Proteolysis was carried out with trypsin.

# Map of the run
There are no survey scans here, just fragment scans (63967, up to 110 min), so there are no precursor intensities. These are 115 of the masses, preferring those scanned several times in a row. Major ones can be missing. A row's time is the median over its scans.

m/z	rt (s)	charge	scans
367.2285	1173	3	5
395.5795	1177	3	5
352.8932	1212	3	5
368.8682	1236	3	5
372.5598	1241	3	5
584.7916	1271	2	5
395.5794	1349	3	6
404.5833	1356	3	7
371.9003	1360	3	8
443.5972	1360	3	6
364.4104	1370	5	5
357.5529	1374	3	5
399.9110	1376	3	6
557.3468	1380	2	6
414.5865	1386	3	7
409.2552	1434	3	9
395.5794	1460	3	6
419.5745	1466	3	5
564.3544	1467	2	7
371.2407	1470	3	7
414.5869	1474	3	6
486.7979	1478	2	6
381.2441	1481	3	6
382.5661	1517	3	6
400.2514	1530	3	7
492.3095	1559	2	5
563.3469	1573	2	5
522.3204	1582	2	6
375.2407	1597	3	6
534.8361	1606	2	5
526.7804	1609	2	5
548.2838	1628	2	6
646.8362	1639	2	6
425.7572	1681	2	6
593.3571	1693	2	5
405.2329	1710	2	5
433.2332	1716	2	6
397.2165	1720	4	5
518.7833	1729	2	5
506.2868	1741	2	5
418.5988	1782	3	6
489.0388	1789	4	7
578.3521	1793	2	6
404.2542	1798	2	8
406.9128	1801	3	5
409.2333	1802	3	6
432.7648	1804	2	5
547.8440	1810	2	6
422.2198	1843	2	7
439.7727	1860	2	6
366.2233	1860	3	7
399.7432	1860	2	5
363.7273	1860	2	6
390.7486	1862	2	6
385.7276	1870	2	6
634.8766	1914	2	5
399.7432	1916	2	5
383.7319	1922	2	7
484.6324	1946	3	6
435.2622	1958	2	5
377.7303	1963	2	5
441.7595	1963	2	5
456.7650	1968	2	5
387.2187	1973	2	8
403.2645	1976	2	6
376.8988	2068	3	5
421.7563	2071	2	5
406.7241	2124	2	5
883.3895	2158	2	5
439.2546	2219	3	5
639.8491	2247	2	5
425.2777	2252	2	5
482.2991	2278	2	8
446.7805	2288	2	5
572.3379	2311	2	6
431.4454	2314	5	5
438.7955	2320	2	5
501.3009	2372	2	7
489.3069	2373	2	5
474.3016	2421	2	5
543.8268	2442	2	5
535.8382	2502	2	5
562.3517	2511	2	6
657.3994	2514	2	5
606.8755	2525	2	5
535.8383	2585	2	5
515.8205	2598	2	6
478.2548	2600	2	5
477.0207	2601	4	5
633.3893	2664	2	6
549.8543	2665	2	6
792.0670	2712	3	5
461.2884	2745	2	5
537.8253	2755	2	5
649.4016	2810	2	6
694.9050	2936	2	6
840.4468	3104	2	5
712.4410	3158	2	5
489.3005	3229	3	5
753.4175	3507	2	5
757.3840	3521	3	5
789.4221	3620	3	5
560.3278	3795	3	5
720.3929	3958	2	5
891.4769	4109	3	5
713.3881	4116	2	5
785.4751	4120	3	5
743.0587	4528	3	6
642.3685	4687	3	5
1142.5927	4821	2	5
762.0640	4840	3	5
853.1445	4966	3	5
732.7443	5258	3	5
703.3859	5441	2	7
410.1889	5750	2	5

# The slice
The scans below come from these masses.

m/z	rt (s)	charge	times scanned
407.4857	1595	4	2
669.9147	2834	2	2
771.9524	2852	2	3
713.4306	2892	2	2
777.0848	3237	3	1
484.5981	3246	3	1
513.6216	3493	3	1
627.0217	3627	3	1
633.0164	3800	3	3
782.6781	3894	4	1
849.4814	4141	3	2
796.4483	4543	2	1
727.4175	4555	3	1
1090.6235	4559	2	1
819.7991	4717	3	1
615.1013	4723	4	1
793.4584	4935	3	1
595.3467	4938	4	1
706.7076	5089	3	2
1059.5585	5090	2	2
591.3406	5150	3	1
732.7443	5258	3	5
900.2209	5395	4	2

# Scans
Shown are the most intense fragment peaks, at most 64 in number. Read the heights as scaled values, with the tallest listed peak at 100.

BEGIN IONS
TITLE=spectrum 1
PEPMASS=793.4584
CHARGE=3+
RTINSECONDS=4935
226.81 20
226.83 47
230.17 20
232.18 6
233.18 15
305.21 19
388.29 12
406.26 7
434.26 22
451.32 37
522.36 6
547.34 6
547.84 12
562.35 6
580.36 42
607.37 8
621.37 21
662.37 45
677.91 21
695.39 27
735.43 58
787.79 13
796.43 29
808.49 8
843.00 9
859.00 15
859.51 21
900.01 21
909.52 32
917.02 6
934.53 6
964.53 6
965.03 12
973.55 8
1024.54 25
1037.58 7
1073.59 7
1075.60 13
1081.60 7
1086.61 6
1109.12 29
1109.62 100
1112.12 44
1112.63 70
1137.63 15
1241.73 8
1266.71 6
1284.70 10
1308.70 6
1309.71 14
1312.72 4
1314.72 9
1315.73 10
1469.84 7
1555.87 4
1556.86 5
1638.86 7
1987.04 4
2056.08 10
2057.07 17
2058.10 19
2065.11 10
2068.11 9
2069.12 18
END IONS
Call: [TMTpro]-EIDK[TMTpro]FIDLTDEK[TMTpro], 99%
Assignments:
b(7)++	735.43
b(3)+	662.37
y(2)+	580.36
y(1)+	451.32
y(5)+	909.52
y(4)+	796.43
y(3)+	695.39
y(6)+	1024.54
b(1)+	434.26
y(9)++ isotope	859.51
b(5)++	621.37
b(10)++	900.01
b(6)++	677.91
cleaved tag	305.21
y(9)++	859.00
y(7)+	1137.63
precursor-NH3+++	787.79
b(4)++	547.84
b(11)++ isotope	965.03
y(8)+	1284.70
IDK[TMTpro]F internal	808.49
b(5)+	1241.73
b(7)+	1469.84
a(1)+	406.26
y(2)-H2O+	562.35
b(11)++	964.53
b(2)+	547.34

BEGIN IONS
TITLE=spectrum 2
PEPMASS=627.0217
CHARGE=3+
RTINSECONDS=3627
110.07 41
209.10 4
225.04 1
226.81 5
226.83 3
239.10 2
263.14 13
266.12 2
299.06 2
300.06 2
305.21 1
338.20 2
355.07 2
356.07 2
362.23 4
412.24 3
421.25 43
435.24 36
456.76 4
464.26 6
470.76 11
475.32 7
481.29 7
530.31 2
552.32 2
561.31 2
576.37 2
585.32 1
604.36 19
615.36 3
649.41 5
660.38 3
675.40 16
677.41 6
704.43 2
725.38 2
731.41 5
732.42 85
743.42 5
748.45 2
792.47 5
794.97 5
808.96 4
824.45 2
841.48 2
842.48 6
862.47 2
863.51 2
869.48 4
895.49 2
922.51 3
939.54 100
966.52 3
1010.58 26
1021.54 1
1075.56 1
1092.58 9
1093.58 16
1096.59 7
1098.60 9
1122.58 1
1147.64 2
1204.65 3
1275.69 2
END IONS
Call: [TMTpro]-GLEAGHAPVQRPVPF, 99%
Assignments:
y(8)+	939.54
b(5)+	732.42
H immonium	110.07
b(6)++	435.24
y(9)+	1010.58
b(3)+	604.36
b(4)+	675.40
y(2)+	263.14
b(7)++	470.76
PVQR internal	481.29
b(2)+	475.32
y(7)+	842.48
PVQRPV internal	677.41
y(6)+	743.42
b(1)+	362.23
b(6)+	869.48
HA internal	209.10
b(13)++	808.96
y(5)+	615.36
y(11)+	1204.65
b(7)-H2O+	922.51
AGH internal	266.12
a(5)+	704.43
y(10)+	1147.64
a(3)+	576.37
a(6)+	841.48
y(12)+	1275.69
cleaved tag	305.21

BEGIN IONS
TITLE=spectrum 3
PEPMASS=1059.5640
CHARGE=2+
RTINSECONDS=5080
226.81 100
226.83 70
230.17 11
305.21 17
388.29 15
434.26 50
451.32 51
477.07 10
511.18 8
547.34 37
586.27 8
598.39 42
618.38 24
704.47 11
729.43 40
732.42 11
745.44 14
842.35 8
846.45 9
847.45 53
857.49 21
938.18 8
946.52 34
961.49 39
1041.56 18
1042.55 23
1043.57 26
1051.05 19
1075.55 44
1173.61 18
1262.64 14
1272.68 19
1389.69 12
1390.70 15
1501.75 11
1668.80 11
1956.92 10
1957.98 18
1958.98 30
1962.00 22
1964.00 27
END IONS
Call: [TMTpro]-ELANDVEWQMFK[TMTpro], 99%
Assignments:
b(5)+	847.45
y(1)+	451.32
b(1)+	434.26
b(7)+	1075.55
y(2)+	598.39
y(3)+	729.43
b(2)+	547.34
b(6)+	946.52
y(5)+	1043.57
b(3)+	618.38
y(4)+	857.49
precursor-NH3++	1051.05
cleaved tag	305.21
b(9)+ isotope	1390.70
b(9)+	1389.69
b(4)+	732.42

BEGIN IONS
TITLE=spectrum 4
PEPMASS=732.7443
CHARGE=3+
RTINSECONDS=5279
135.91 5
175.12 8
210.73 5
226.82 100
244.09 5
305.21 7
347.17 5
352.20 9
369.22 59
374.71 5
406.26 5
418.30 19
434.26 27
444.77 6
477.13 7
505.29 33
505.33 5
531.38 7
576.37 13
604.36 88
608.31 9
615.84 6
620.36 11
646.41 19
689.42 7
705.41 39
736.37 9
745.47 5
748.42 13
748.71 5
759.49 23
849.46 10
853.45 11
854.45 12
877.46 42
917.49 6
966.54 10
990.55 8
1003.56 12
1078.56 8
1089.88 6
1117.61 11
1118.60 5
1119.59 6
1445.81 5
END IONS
Call: [TMTpro]-IIDLEDNLLDQQIPPR, 99%
Assignments:
y(3)+	369.22
b(4)+	759.49
b(1)+	418.30
b(3)+	646.41
b(6)+	1003.56
b(7)+	1117.61
y(7)+	853.45
y(8)+	966.54
y(3)-NH3+	352.20
y(1)+	175.12
cleaved tag	305.21
b(2)+	531.38

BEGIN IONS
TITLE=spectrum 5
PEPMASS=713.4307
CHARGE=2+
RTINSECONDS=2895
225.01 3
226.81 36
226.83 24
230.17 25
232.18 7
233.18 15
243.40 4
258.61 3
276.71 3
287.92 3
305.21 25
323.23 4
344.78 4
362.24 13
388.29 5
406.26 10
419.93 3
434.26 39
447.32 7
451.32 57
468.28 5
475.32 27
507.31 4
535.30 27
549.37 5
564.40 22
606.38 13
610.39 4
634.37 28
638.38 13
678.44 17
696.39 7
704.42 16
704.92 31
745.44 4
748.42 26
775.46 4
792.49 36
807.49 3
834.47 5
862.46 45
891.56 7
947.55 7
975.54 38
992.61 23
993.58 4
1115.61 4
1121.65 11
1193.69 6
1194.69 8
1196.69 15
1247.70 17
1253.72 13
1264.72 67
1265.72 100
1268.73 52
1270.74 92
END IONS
Call: [TMTpro]-ETVNNLK[TMTpro], 99%
Assignments:
y(1)+	451.32
b(5)+	862.46
b(1)+	434.26
b(6)+	975.54
y(4)+	792.49
precursor-NH3++	704.92
b(3)+	634.37
b(2)+	535.30
b(4)+	748.42
cleaved tag	305.21
y(6)+	992.61
y(2)+	564.40
y(3)+	678.44
precursor-H2O++	704.42
a(3)+	606.38
a(1)+	406.26
a(6)+	947.55
y(5)+	891.56
a(5)+	834.47
y(4)-NH3+	775.46
a(2)+	507.31

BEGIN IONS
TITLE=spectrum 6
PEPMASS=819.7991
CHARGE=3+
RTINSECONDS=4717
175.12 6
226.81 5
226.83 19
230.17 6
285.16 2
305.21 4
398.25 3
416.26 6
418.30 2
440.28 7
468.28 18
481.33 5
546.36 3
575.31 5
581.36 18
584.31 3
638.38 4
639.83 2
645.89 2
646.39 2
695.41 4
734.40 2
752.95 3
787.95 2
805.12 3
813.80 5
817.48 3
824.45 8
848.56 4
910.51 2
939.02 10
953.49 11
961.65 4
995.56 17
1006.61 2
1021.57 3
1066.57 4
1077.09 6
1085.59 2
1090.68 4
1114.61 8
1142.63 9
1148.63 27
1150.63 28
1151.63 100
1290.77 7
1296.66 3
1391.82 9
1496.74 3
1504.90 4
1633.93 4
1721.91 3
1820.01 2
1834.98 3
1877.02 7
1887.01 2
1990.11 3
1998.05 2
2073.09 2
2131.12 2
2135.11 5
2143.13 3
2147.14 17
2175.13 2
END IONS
Call: [TMTpro]-YLGGEELTEAEIK[TMTpro]GALR, 99%
Assignments:
b(2)+	581.36
b(1)+	468.28
y(16)++	995.56
b(6)+	953.49
y(15)++	939.02
y(10)+	1391.82
b(5)+	824.45
y(15)+	1877.02
a(1)+	440.28
y(9)+	1290.77
y(1)+	175.12
y(4)+	416.26
b(15)-NH3++	1077.09
precursor-H2O+++	813.80
y(6)++	481.33
cleaved tag	305.21
b(4)+	695.41
y(5)+	848.56
y(11)+	1504.90
y(6)+	961.65
y(12)+	1633.93
y(7)+	1090.68
b(7)+	1066.57
b(3)+	638.38
y(11)++	752.95
y(12)++	817.48
y(16)+	1990.11
b(9)+	1296.66
b(13)++	1021.57
b(11)+	1496.74
y(14)++	910.51
y(14)+	1820.01
b(15)++	1085.59
y(9)++	645.89
y(9)++ isotope	646.39

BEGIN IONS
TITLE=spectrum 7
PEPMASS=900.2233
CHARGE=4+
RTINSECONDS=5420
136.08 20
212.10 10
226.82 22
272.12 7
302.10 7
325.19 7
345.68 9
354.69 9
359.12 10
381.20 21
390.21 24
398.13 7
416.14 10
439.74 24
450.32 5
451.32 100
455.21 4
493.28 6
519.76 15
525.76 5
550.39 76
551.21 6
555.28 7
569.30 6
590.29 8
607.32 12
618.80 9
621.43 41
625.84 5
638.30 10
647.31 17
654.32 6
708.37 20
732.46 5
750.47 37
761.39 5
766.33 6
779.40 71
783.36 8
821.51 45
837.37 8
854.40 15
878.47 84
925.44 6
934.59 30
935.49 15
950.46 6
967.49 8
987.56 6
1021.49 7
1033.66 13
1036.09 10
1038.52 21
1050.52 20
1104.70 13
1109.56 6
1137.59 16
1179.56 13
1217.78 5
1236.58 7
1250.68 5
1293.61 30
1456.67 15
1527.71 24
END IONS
Call: [TMTpro]-GMNTAVGDEGGYAPNLGSNAEALAVIAEAVK[TMTpro], 99%
Assignments:
y(1)+	451.32
b(6)+	878.47
y(2)+	550.39
b(5)+	779.40
y(5)+	821.51
y(3)+	621.43
y(4)+	750.47
b(11)+	1293.61
y(6)+	934.59
b(13)+	1527.71
Y immonium	136.08
b(8)+	1050.52
b(4)+	708.37
b(12)+	1456.67
b(7)+	935.49
b(9)+	1179.56
y(8)+	1104.70
y(7)+	1033.66
b(3)+	607.32
y(18)++	1036.09
GDEG internal	359.12
PN internal	212.10
GDE internal	302.10
PNL internal	325.19
VGD internal	272.12
b(10)+	1236.58
y(17)++	987.56
b(2)+	493.28
b(5)-H2O+	761.39
y(4)-H2O+	732.46
y(9)+	1217.78

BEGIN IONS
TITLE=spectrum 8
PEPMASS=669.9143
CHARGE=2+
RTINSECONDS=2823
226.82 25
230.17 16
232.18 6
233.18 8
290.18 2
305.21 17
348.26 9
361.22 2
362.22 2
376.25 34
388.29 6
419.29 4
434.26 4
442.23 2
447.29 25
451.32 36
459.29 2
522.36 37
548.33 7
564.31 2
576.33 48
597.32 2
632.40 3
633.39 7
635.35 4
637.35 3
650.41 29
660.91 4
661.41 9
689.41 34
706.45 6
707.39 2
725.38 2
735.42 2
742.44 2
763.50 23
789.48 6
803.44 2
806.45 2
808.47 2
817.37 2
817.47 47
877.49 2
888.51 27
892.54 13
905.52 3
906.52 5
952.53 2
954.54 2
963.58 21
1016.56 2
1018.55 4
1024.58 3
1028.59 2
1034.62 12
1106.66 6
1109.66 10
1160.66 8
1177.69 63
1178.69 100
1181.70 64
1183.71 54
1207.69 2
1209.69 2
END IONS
Call: [TMTpro]-AAELQAK[TMTpro], 95%
Assignments:
b(3)+	576.33
b(5)+	817.47
y(2)+	522.36
y(1)+	451.32
b(1)+	376.25
b(4)+	689.41
y(3)+	650.41
b(6)+	888.51
b(2)+	447.29
y(4)+	763.50
y(6)+	963.58
cleaved tag	305.21
y(5)+	892.54
a(4)+	661.41
a(1)+	348.26
y(3)-NH3+	633.39
a(3)+	548.33
a(5)+	789.48
precursor-H2O++	660.91
a(2)+	419.29
y(3)-H2O+	632.40
AELQ internal	442.23

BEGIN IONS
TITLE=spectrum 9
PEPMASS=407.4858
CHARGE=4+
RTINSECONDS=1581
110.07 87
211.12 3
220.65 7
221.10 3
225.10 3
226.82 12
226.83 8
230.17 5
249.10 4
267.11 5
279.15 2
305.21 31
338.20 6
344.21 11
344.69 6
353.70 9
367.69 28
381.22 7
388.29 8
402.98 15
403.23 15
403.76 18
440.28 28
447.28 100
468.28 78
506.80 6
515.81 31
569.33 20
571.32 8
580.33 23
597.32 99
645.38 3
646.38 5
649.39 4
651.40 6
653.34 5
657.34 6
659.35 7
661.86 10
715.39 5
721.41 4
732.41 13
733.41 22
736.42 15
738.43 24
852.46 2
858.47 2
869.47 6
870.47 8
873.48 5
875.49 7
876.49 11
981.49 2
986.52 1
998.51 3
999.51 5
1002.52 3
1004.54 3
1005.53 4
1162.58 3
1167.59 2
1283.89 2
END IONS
Call: [TMTpro]-YEHSAQK[TMTpro]R, 85% or none of these, 15%
Assignments:
y(5)++	447.28
b(2)+	597.32
H immonium	110.07
b(1)+	468.28
cleaved tag	305.21
y(6)++	515.81
b(3)++	367.69
a(1)+	440.28
y(7)++	580.33
a(2)+	569.33
y(4)++	403.76
precursor-NH3++++	403.23
precursor-H2O++++	402.98
y(6)+++	344.21
y(7)-H2O++	571.32
y(6)-H2O++	506.80
EH internal	267.11
EH-H2O internal	249.10
HS internal	225.10

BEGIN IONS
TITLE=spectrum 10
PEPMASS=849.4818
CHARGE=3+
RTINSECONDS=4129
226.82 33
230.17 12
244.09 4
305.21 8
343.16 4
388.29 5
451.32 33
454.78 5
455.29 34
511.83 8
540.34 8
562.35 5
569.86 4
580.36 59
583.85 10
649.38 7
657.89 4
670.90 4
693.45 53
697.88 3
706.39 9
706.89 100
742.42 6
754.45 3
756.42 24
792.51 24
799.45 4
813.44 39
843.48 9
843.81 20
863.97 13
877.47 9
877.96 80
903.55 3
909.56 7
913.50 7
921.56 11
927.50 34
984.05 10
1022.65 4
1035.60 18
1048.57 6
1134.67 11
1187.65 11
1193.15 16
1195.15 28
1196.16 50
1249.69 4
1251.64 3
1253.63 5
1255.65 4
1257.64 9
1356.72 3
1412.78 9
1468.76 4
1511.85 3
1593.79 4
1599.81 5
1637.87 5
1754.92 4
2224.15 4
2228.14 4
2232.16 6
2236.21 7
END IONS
Call: [TMTpro]-GK[TMTpro]DLGSMDVNEVIEK[TMTpro], 99%
Assignments:
b(8)++	706.89
b(11)++	877.96
y(2)+	580.36
y(3)+	693.45
b(10)++	813.44
b(3)++	455.29
b(12)++	927.50
y(1)+	451.32
b(9)++	756.42
y(4)+	792.51
precursor-NH3+++	843.81
y(6)+	1035.60
y(5)+	921.56
y(7)+	1134.67
b(6)++	583.85
b(13)++	984.05
b(8)+	1412.78
precursor-H2O+++	843.48
b(4)++	511.83
cleaved tag	305.21
b(5)++	540.34
b(3)+	909.56
b(7)++	649.38
b(14)++	1048.57
y(12)+	1637.87
y(2)-H2O+	562.35
b(11)+	1754.92
VNE internal	343.16
NE internal	244.09
y(8)+	1249.69
b(4)+	1022.65
b(9)+	1511.85
y(5)-H2O+	903.55
b(8)-H2O++	697.88

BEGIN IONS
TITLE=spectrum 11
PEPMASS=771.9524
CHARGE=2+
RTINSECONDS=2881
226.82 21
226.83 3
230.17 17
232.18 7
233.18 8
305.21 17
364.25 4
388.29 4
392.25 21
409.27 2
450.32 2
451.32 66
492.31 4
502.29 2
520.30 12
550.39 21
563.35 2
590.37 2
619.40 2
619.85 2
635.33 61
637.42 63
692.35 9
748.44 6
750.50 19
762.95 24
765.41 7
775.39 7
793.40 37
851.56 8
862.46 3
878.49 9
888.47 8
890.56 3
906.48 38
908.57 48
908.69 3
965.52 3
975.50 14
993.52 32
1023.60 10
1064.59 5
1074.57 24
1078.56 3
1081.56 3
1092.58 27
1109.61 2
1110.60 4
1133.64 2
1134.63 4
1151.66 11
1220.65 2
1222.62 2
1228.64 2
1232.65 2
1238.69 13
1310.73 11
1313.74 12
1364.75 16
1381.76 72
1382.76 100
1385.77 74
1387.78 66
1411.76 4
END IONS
Call: [TMTpro]-SQDGTISVK[TMTpro], 99%
Assignments:
y(1)+	451.32
y(3)+	637.42
b(3)+	635.33
y(6)+	908.57
b(6)+	906.48
b(5)+	793.40
b(7)+	993.52
b(8)+	1092.58
precursor-H2O++	762.95
b(8)-H2O+	1074.57
b(1)+	392.25
y(2)+	550.39
y(4)+	750.50
cleaved tag	305.21
b(7)-H2O+	975.50
b(2)+	520.30
y(8)+	1151.66
y(7)+	1023.60
a(6)+	878.49
b(4)+	692.35
b(6)-H2O+	888.47
y(5)+	851.56
a(5)+	765.41
b(5)-H2O+	775.39
a(8)+	1064.59
a(1)+	364.25
a(2)+	492.31
y(8)-NH3+	1134.63
a(7)+	965.52
y(6)-H2O+	890.56
b(2)-H2O+	502.29
y(8)-H2O+	1133.64
y(3)-H2O+	619.40

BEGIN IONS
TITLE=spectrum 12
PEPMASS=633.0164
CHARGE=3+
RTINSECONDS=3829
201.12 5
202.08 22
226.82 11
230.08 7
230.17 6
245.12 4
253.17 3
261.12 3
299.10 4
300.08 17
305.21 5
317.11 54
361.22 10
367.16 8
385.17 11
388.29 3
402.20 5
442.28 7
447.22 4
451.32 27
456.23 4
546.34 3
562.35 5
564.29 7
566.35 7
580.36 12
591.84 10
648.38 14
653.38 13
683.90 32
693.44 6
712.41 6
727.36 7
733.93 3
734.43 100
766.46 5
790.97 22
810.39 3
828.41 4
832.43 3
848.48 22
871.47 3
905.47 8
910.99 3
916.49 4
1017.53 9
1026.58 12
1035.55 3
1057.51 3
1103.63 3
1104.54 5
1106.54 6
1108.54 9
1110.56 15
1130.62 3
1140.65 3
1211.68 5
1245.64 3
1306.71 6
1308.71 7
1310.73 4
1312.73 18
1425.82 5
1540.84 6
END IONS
Call: SNDITALRPYLSDK[TMTpro], 99%
Assignments:
y(10)++	734.43
b(3)+	317.11
y(9)++	683.90
y(1)+	451.32
b(2)+	202.08
y(12)++	848.48
y(11)++	790.97
b(3)-NH3+	300.08
y(8)++	648.38
y(3)+	653.38
y(6)+	1026.58
y(7)++	591.84
y(2)+	566.35
ND internal	230.08
TALR internal	442.28
cleaved tag	305.21
y(4)+	766.46
LS internal	201.12
b(3)-H2O+	299.10
PY internal	261.12
b(8)+	871.47

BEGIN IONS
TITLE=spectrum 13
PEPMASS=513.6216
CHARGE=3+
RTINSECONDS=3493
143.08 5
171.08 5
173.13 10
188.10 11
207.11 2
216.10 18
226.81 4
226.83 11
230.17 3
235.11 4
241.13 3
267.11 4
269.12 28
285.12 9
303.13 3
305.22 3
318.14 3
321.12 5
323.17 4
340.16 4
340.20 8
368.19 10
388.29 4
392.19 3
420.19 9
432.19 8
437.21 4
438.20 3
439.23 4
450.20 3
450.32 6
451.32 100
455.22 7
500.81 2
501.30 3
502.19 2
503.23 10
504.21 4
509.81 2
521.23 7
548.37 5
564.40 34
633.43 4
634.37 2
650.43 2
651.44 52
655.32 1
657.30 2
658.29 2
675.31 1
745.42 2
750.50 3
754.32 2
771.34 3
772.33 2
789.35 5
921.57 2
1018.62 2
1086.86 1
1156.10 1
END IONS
Call: NTSFAPGNVSIK[TMTpro], 99%
Assignments:
y(1)+	451.32
y(3)+	651.44
y(2)+	564.40
PGN internal	269.12
b(2)+	216.10
a(2)+	188.10
PGNV internal	368.19
b(5)-H2O+	503.23
b(3)-H2O+	285.12
b(4)-H2O+	432.19
b(5)+	521.23
PGNVS internal	455.22
b(8)+	789.35
SF internal	235.11
APGN internal	340.16
y(3)-H2O+	633.43
b(5)-NH3+	504.21
cleaved tag	305.22
y(7)-NH3++	501.30
b(4)+	450.20
y(4)+	750.50
b(3)+	303.13
b(8)-H2O+	771.34
y(7)-H2O++	500.81
b(8)-NH3+	772.33
y(6)+	921.57
SF-CO internal	207.11
y(7)++	509.81
y(7)+	1018.62
b(7)-H2O+	657.30
b(7)+	675.31

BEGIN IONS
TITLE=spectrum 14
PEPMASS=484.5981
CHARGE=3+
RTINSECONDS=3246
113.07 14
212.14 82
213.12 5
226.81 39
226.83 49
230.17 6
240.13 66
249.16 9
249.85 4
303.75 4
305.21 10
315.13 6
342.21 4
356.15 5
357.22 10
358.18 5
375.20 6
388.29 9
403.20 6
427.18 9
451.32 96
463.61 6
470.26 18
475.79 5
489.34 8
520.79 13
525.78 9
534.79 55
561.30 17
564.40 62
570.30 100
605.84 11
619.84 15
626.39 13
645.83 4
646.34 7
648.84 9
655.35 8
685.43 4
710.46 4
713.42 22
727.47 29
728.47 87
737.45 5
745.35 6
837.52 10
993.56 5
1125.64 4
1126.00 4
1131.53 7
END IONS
Call: no confident match

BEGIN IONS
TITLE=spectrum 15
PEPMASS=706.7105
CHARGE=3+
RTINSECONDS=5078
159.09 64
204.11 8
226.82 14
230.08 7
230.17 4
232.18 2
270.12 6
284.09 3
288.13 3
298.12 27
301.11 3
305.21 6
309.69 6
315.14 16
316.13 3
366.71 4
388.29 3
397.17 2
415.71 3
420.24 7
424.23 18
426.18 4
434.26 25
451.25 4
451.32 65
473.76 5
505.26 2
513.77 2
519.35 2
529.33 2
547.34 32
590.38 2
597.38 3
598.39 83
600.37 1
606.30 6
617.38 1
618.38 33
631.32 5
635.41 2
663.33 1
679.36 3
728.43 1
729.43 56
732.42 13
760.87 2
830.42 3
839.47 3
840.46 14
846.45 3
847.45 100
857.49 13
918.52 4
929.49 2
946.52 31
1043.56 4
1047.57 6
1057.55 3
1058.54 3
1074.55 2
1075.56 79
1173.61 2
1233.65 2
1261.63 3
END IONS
The same neutral mass as scan 3, in a different charge state and at about the same time. The peaks in common include that scan's b(5)+, b(6)+, b(7)+, y(1)+, y(2)+, y(3)+, y(4)+ and y(5)+.
Call: [TMTpro]-ELANDVEWQMFK[TMTpro], 99%
Assignments:
b(5)+	847.45
y(2)+	598.39
b(7)+	1075.56
y(1)+	451.32
W immonium	159.09
y(3)+	729.43
b(3)+	618.38
b(2)+	547.34
b(6)+	946.52
EW-H2O internal	298.12
b(1)+	434.26
WQ internal	315.14
y(4)-NH3+	840.46
b(4)+	732.42
y(4)+	857.49
ND internal	230.08
cleaved tag	305.21
a(7)+	1047.57
a(6)+	918.52
y(5)+	1043.56
EW-CO internal	288.13
y(4)-H2O+	839.47
EW internal	316.13
b(7)-NH3+	1058.54
AND internal	301.11
b(5)-NH3+	830.42
b(7)-H2O+	1057.55
b(8)+	1261.63
b(6)-NH3+	929.49
y(5)-NH3++	513.77
b(2)-H2O+	529.33
a(2)+	519.35
a(3)+	590.38
b(3)-H2O+	600.37

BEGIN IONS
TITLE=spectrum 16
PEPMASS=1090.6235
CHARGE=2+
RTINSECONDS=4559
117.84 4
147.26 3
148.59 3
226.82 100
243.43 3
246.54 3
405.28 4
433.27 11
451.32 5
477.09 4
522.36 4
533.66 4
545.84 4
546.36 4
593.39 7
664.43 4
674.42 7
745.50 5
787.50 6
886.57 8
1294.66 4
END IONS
Call: [TMTpro]-QLQLVSAEDDLAAAK[TMTpro], 99%
Assignments:
b(1)+	433.27
b(5)+	886.57
b(3)+	674.42
y(3)+	593.39
b(4)+	787.50
y(1)+	451.32
y(2)+	522.36
y(4)+	664.43
a(1)+	405.28
b(2)+	546.36

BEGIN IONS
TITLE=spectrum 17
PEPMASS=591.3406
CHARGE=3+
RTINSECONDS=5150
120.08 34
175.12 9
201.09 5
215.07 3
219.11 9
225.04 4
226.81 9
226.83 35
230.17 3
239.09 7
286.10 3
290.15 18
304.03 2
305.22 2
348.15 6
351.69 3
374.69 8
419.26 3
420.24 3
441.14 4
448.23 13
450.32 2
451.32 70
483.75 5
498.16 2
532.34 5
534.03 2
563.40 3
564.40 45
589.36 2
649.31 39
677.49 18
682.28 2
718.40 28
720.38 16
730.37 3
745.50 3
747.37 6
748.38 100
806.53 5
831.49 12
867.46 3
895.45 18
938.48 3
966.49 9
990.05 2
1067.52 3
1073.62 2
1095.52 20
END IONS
Call: [TMTpro]-DGDGVFAELLK[TMTpro], 99%
Assignments:
b(5)+	748.38
y(1)+	451.32
y(2)+	564.40
b(4)+	649.31
F immonium	120.08
b(8)+	1095.52
y(3)+	677.49
b(6)+	895.45
a(5)+	720.38
b(7)+	966.49
FA internal	219.11
FAE internal	348.15
y(4)+	806.53
AE internal	201.09
b(5)-H2O+	730.37
b(1)+	420.24
a(8)+	1067.52
cleaved tag	305.22

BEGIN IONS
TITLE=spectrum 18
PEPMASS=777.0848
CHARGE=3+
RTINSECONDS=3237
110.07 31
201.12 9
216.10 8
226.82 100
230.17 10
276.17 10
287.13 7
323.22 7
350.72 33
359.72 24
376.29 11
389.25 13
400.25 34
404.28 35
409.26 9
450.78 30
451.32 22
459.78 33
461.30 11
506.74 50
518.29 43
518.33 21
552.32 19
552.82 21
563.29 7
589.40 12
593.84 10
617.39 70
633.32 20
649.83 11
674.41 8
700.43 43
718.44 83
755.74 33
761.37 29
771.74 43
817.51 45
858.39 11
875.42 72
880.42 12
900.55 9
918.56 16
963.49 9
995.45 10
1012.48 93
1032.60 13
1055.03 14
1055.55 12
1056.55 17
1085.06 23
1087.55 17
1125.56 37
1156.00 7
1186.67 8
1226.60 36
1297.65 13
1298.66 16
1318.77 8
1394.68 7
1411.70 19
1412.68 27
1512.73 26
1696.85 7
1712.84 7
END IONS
Call: [TMTpro]-VGGVTVTNATLHNQDEITR, 99%
Assignments:
y(8)+	1012.48
b(5)+	718.44
y(7)+	875.42
b(4)+	617.39
y(8)++	506.74
b(6)+	817.51
b(5)-H2O+	700.43
y(9)+	1125.56
y(10)+	1226.60
b(1)+	404.28
H immonium	110.07
y(6)+	761.37
y(13)+	1512.73
b(3)+	518.33
y(5)+	633.32
y(12)+	1411.70
y(11)+ isotope	1298.66
b(7)+	918.56
y(3)+	389.25
y(11)+	1297.65
b(8)+	1032.60
a(4)+	589.40
a(1)+	376.29
b(2)+	461.30
y(7)-NH3+	858.39
y(2)+	276.17
y(8)-NH3+	995.45
VT internal	201.12
b(7)-H2O+	900.55
y(18)++	963.49
b(10)-H2O+	1186.67
TN internal	216.10
TNA internal	287.13
y(9)++	563.29
y(15)+	1712.84

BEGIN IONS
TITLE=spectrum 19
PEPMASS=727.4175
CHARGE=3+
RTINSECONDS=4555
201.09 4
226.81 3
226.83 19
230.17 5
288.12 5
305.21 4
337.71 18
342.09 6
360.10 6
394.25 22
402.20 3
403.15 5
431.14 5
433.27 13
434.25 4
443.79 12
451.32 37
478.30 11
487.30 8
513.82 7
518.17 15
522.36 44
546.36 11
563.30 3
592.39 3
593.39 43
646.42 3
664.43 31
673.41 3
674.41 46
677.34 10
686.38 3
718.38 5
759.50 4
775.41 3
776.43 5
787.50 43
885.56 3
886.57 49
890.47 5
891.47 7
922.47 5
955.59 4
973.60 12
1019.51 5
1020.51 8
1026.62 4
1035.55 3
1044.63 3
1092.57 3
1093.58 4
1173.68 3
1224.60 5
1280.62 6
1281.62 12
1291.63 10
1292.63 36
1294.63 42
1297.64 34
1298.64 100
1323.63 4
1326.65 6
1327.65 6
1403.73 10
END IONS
The same neutral mass as scan 16, in a different charge state and at about the same time. Shared peaks include scan 16's b(2)+, b(3)+, b(4)+, b(5)+, y(1)+, y(2)+, y(3)+ and y(4)+.
Call: [TMTpro]-QLQLVSAEDDLAAAK[TMTpro], 99%
Assignments:
b(5)+	886.57
b(3)+	674.41
y(2)+	522.36
b(4)+	787.50
y(3)+	593.39
y(1)+	451.32
y(4)+	664.43
b(1)+	433.27
b(6)+	973.60
b(2)+	546.36
b(10)+	1403.73
EDD internal	360.10
EDD-H2O internal	342.09
AEDD internal	431.14
SAE internal	288.12
SAED internal	403.15
b(6)-H2O+	955.59
cleaved tag	305.21
a(4)+	759.50
AE internal	201.09
b(7)-H2O+	1026.62
a(3)+	646.42
b(7)+	1044.63
b(8)+	1173.68

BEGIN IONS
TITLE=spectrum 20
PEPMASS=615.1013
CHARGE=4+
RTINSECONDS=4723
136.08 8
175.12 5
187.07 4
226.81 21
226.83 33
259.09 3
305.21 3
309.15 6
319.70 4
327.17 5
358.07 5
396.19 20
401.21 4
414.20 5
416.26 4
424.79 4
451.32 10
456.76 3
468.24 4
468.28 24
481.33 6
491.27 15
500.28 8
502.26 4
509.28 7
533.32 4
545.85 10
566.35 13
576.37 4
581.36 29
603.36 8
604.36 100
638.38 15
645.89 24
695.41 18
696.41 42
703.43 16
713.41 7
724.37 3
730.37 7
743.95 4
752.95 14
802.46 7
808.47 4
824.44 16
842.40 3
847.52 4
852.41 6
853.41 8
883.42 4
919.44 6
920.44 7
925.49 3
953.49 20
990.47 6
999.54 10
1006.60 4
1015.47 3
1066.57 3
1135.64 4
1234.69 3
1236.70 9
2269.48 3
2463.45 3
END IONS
Same neutral mass as scan 6, in a different charge state and at about the same time. Shared peaks include scan 6's b(5)+, b(6)+, b(7)+, y(1)+, y(4)+, y(6)++, y(9)++ and y(11)++.
Call: [TMTpro]-YLGGEELTEAEIK[TMTpro]GALR, 99%
Assignments:
y(10)++	696.41
b(2)+	581.36
b(1)+	468.28
y(9)++	645.89
b(6)+	953.49
b(4)+	695.41
b(5)+	824.44
b(3)+	638.38
y(11)++	752.95
y(7)++	545.85
Y immonium	136.08
y(6)++	481.33
y(1)+	175.12
y(5)++	424.79
y(11)-H2O++	743.95
y(4)+	416.26
y(12)-H2O++	808.47
cleaved tag	305.21
b(7)+	1066.57
a(6)+	925.49

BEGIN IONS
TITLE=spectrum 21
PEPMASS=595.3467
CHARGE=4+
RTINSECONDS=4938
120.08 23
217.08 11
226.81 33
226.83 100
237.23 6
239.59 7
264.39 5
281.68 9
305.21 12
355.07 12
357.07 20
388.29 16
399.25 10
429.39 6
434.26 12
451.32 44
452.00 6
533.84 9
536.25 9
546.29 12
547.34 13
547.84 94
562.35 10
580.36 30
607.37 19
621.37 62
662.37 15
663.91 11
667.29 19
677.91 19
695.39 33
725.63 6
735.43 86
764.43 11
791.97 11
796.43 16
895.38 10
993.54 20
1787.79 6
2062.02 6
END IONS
The same neutral mass as scan 1, in a different charge state and at about the same time. Shared peaks include that scan's b(4)++, b(5)++, b(6)++, b(7)++, y(1)+, y(2)+, y(3)+ and y(4)+.
Call: [TMTpro]-EIDK[TMTpro]FIDLTDEK[TMTpro], 99%
Assignments:
b(4)++	547.84
b(7)++	735.43
b(5)++	621.37
y(1)+	451.32
y(3)+	695.39
y(2)+	580.36
F immonium	120.08
b(6)++	677.91
y(4)+	796.43
b(3)+	662.37
b(2)+	547.34
b(1)+	434.26
cleaved tag	305.21
b(8)++	791.97
TD internal	217.08
y(2)-H2O+	562.35
y(2)-H2O++	281.68

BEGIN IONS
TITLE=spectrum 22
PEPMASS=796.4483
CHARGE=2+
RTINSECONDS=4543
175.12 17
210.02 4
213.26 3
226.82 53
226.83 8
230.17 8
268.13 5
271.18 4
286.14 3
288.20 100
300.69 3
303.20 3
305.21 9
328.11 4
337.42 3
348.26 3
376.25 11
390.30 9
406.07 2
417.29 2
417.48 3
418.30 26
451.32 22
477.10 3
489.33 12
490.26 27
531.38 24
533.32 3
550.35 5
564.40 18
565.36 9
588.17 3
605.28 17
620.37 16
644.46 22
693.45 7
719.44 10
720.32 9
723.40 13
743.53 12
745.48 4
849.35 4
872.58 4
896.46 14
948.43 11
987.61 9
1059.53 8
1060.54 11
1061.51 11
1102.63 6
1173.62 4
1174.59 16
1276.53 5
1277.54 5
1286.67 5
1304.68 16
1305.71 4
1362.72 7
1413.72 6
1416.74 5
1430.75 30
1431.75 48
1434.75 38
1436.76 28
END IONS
Call: [TMTpro]-LLIVEDDSDIR, 99%
Assignments:
y(2)+	288.20
y(4)+	490.26
b(1)+	418.30
b(2)+	531.38
b(3)+	644.46
y(1)+	175.12
y(5)+	605.28
b(9)+	1304.68
y(10)+	1174.59
b(4)+	743.53
y(8)+	948.43
y(9)+	1061.51
cleaved tag	305.21
b(6)+	987.61
a(1)+	390.30
y(6)+	720.32
b(7)+	1102.63
b(9)-H2O+	1286.67
b(5)+	872.58
y(7)+	849.35
y(2)-NH3+	271.18

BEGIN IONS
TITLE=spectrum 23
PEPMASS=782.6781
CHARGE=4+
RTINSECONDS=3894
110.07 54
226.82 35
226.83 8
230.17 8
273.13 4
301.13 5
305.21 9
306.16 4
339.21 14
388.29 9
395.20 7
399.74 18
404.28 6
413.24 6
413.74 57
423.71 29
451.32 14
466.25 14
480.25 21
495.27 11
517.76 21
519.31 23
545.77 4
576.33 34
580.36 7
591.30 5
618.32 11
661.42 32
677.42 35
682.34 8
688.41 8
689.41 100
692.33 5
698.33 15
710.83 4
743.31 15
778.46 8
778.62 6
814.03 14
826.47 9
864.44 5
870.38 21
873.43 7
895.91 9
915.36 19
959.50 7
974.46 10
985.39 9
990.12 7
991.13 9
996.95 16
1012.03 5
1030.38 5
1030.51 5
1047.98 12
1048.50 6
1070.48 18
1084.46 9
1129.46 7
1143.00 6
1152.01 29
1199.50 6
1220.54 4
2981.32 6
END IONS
Call: [TMTpro]-HSMEGIMTNDK[TMTpro]VAVEVTPEK[TMTpro], 99%
Assignments:
H immonium	110.07
y(3)+	677.42
b(5)++	423.71
b(6)++	480.25
y(1)+	451.32
y(3)++	339.21
b(11)+++	618.32
y(6)-NH3++	495.27
cleaved tag	305.21
y(4)+	778.46
y(2)+	580.36
b(6)+	959.50
b(4)++	395.20
b(13)++	1012.03
b(10)++	710.83
b(7)++	545.77

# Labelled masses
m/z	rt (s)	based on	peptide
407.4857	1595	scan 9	[TMTpro]-YEHSAQK[TMTpro]R
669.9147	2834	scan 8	[TMTpro]-AAELQAK[TMTpro]
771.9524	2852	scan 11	[TMTpro]-SQDGTISVK[TMTpro]
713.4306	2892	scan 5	[TMTpro]-ETVNNLK[TMTpro]
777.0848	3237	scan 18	[TMTpro]-VGGVTVTNATLHNQDEITR
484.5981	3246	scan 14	no label
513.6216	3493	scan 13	NTSFAPGNVSIK[TMTpro]
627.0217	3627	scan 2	[TMTpro]-GLEAGHAPVQRPVPF
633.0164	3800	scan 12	SNDITALRPYLSDK[TMTpro]
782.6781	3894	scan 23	[TMTpro]-HSMEGIMTNDK[TMTpro]VAVEVTPEK[TMTpro]
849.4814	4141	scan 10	[TMTpro]-GK[TMTpro]DLGSMDVNEVIEK[TMTpro]
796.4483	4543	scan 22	[TMTpro]-LLIVEDDSDIR
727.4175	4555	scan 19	[TMTpro]-QLQLVSAEDDLAAAK[TMTpro]
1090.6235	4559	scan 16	[TMTpro]-QLQLVSAEDDLAAAK[TMTpro]
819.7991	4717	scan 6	[TMTpro]-YLGGEELTEAEIK[TMTpro]GALR
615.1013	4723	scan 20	[TMTpro]-YLGGEELTEAEIK[TMTpro]GALR
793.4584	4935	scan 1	[TMTpro]-EIDK[TMTpro]FIDLTDEK[TMTpro]
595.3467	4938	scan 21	[TMTpro]-EIDK[TMTpro]FIDLTDEK[TMTpro]
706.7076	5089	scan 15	[TMTpro]-ELANDVEWQMFK[TMTpro]
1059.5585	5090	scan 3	[TMTpro]-ELANDVEWQMFK[TMTpro]
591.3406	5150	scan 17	[TMTpro]-DGDGVFAELLK[TMTpro]
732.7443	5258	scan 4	[TMTpro]-IIDLEDNLLDQQIPPR
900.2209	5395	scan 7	[TMTpro]-GMNTAVGDEGGYAPNLGSNAEALAVIAEAVK[TMTpro]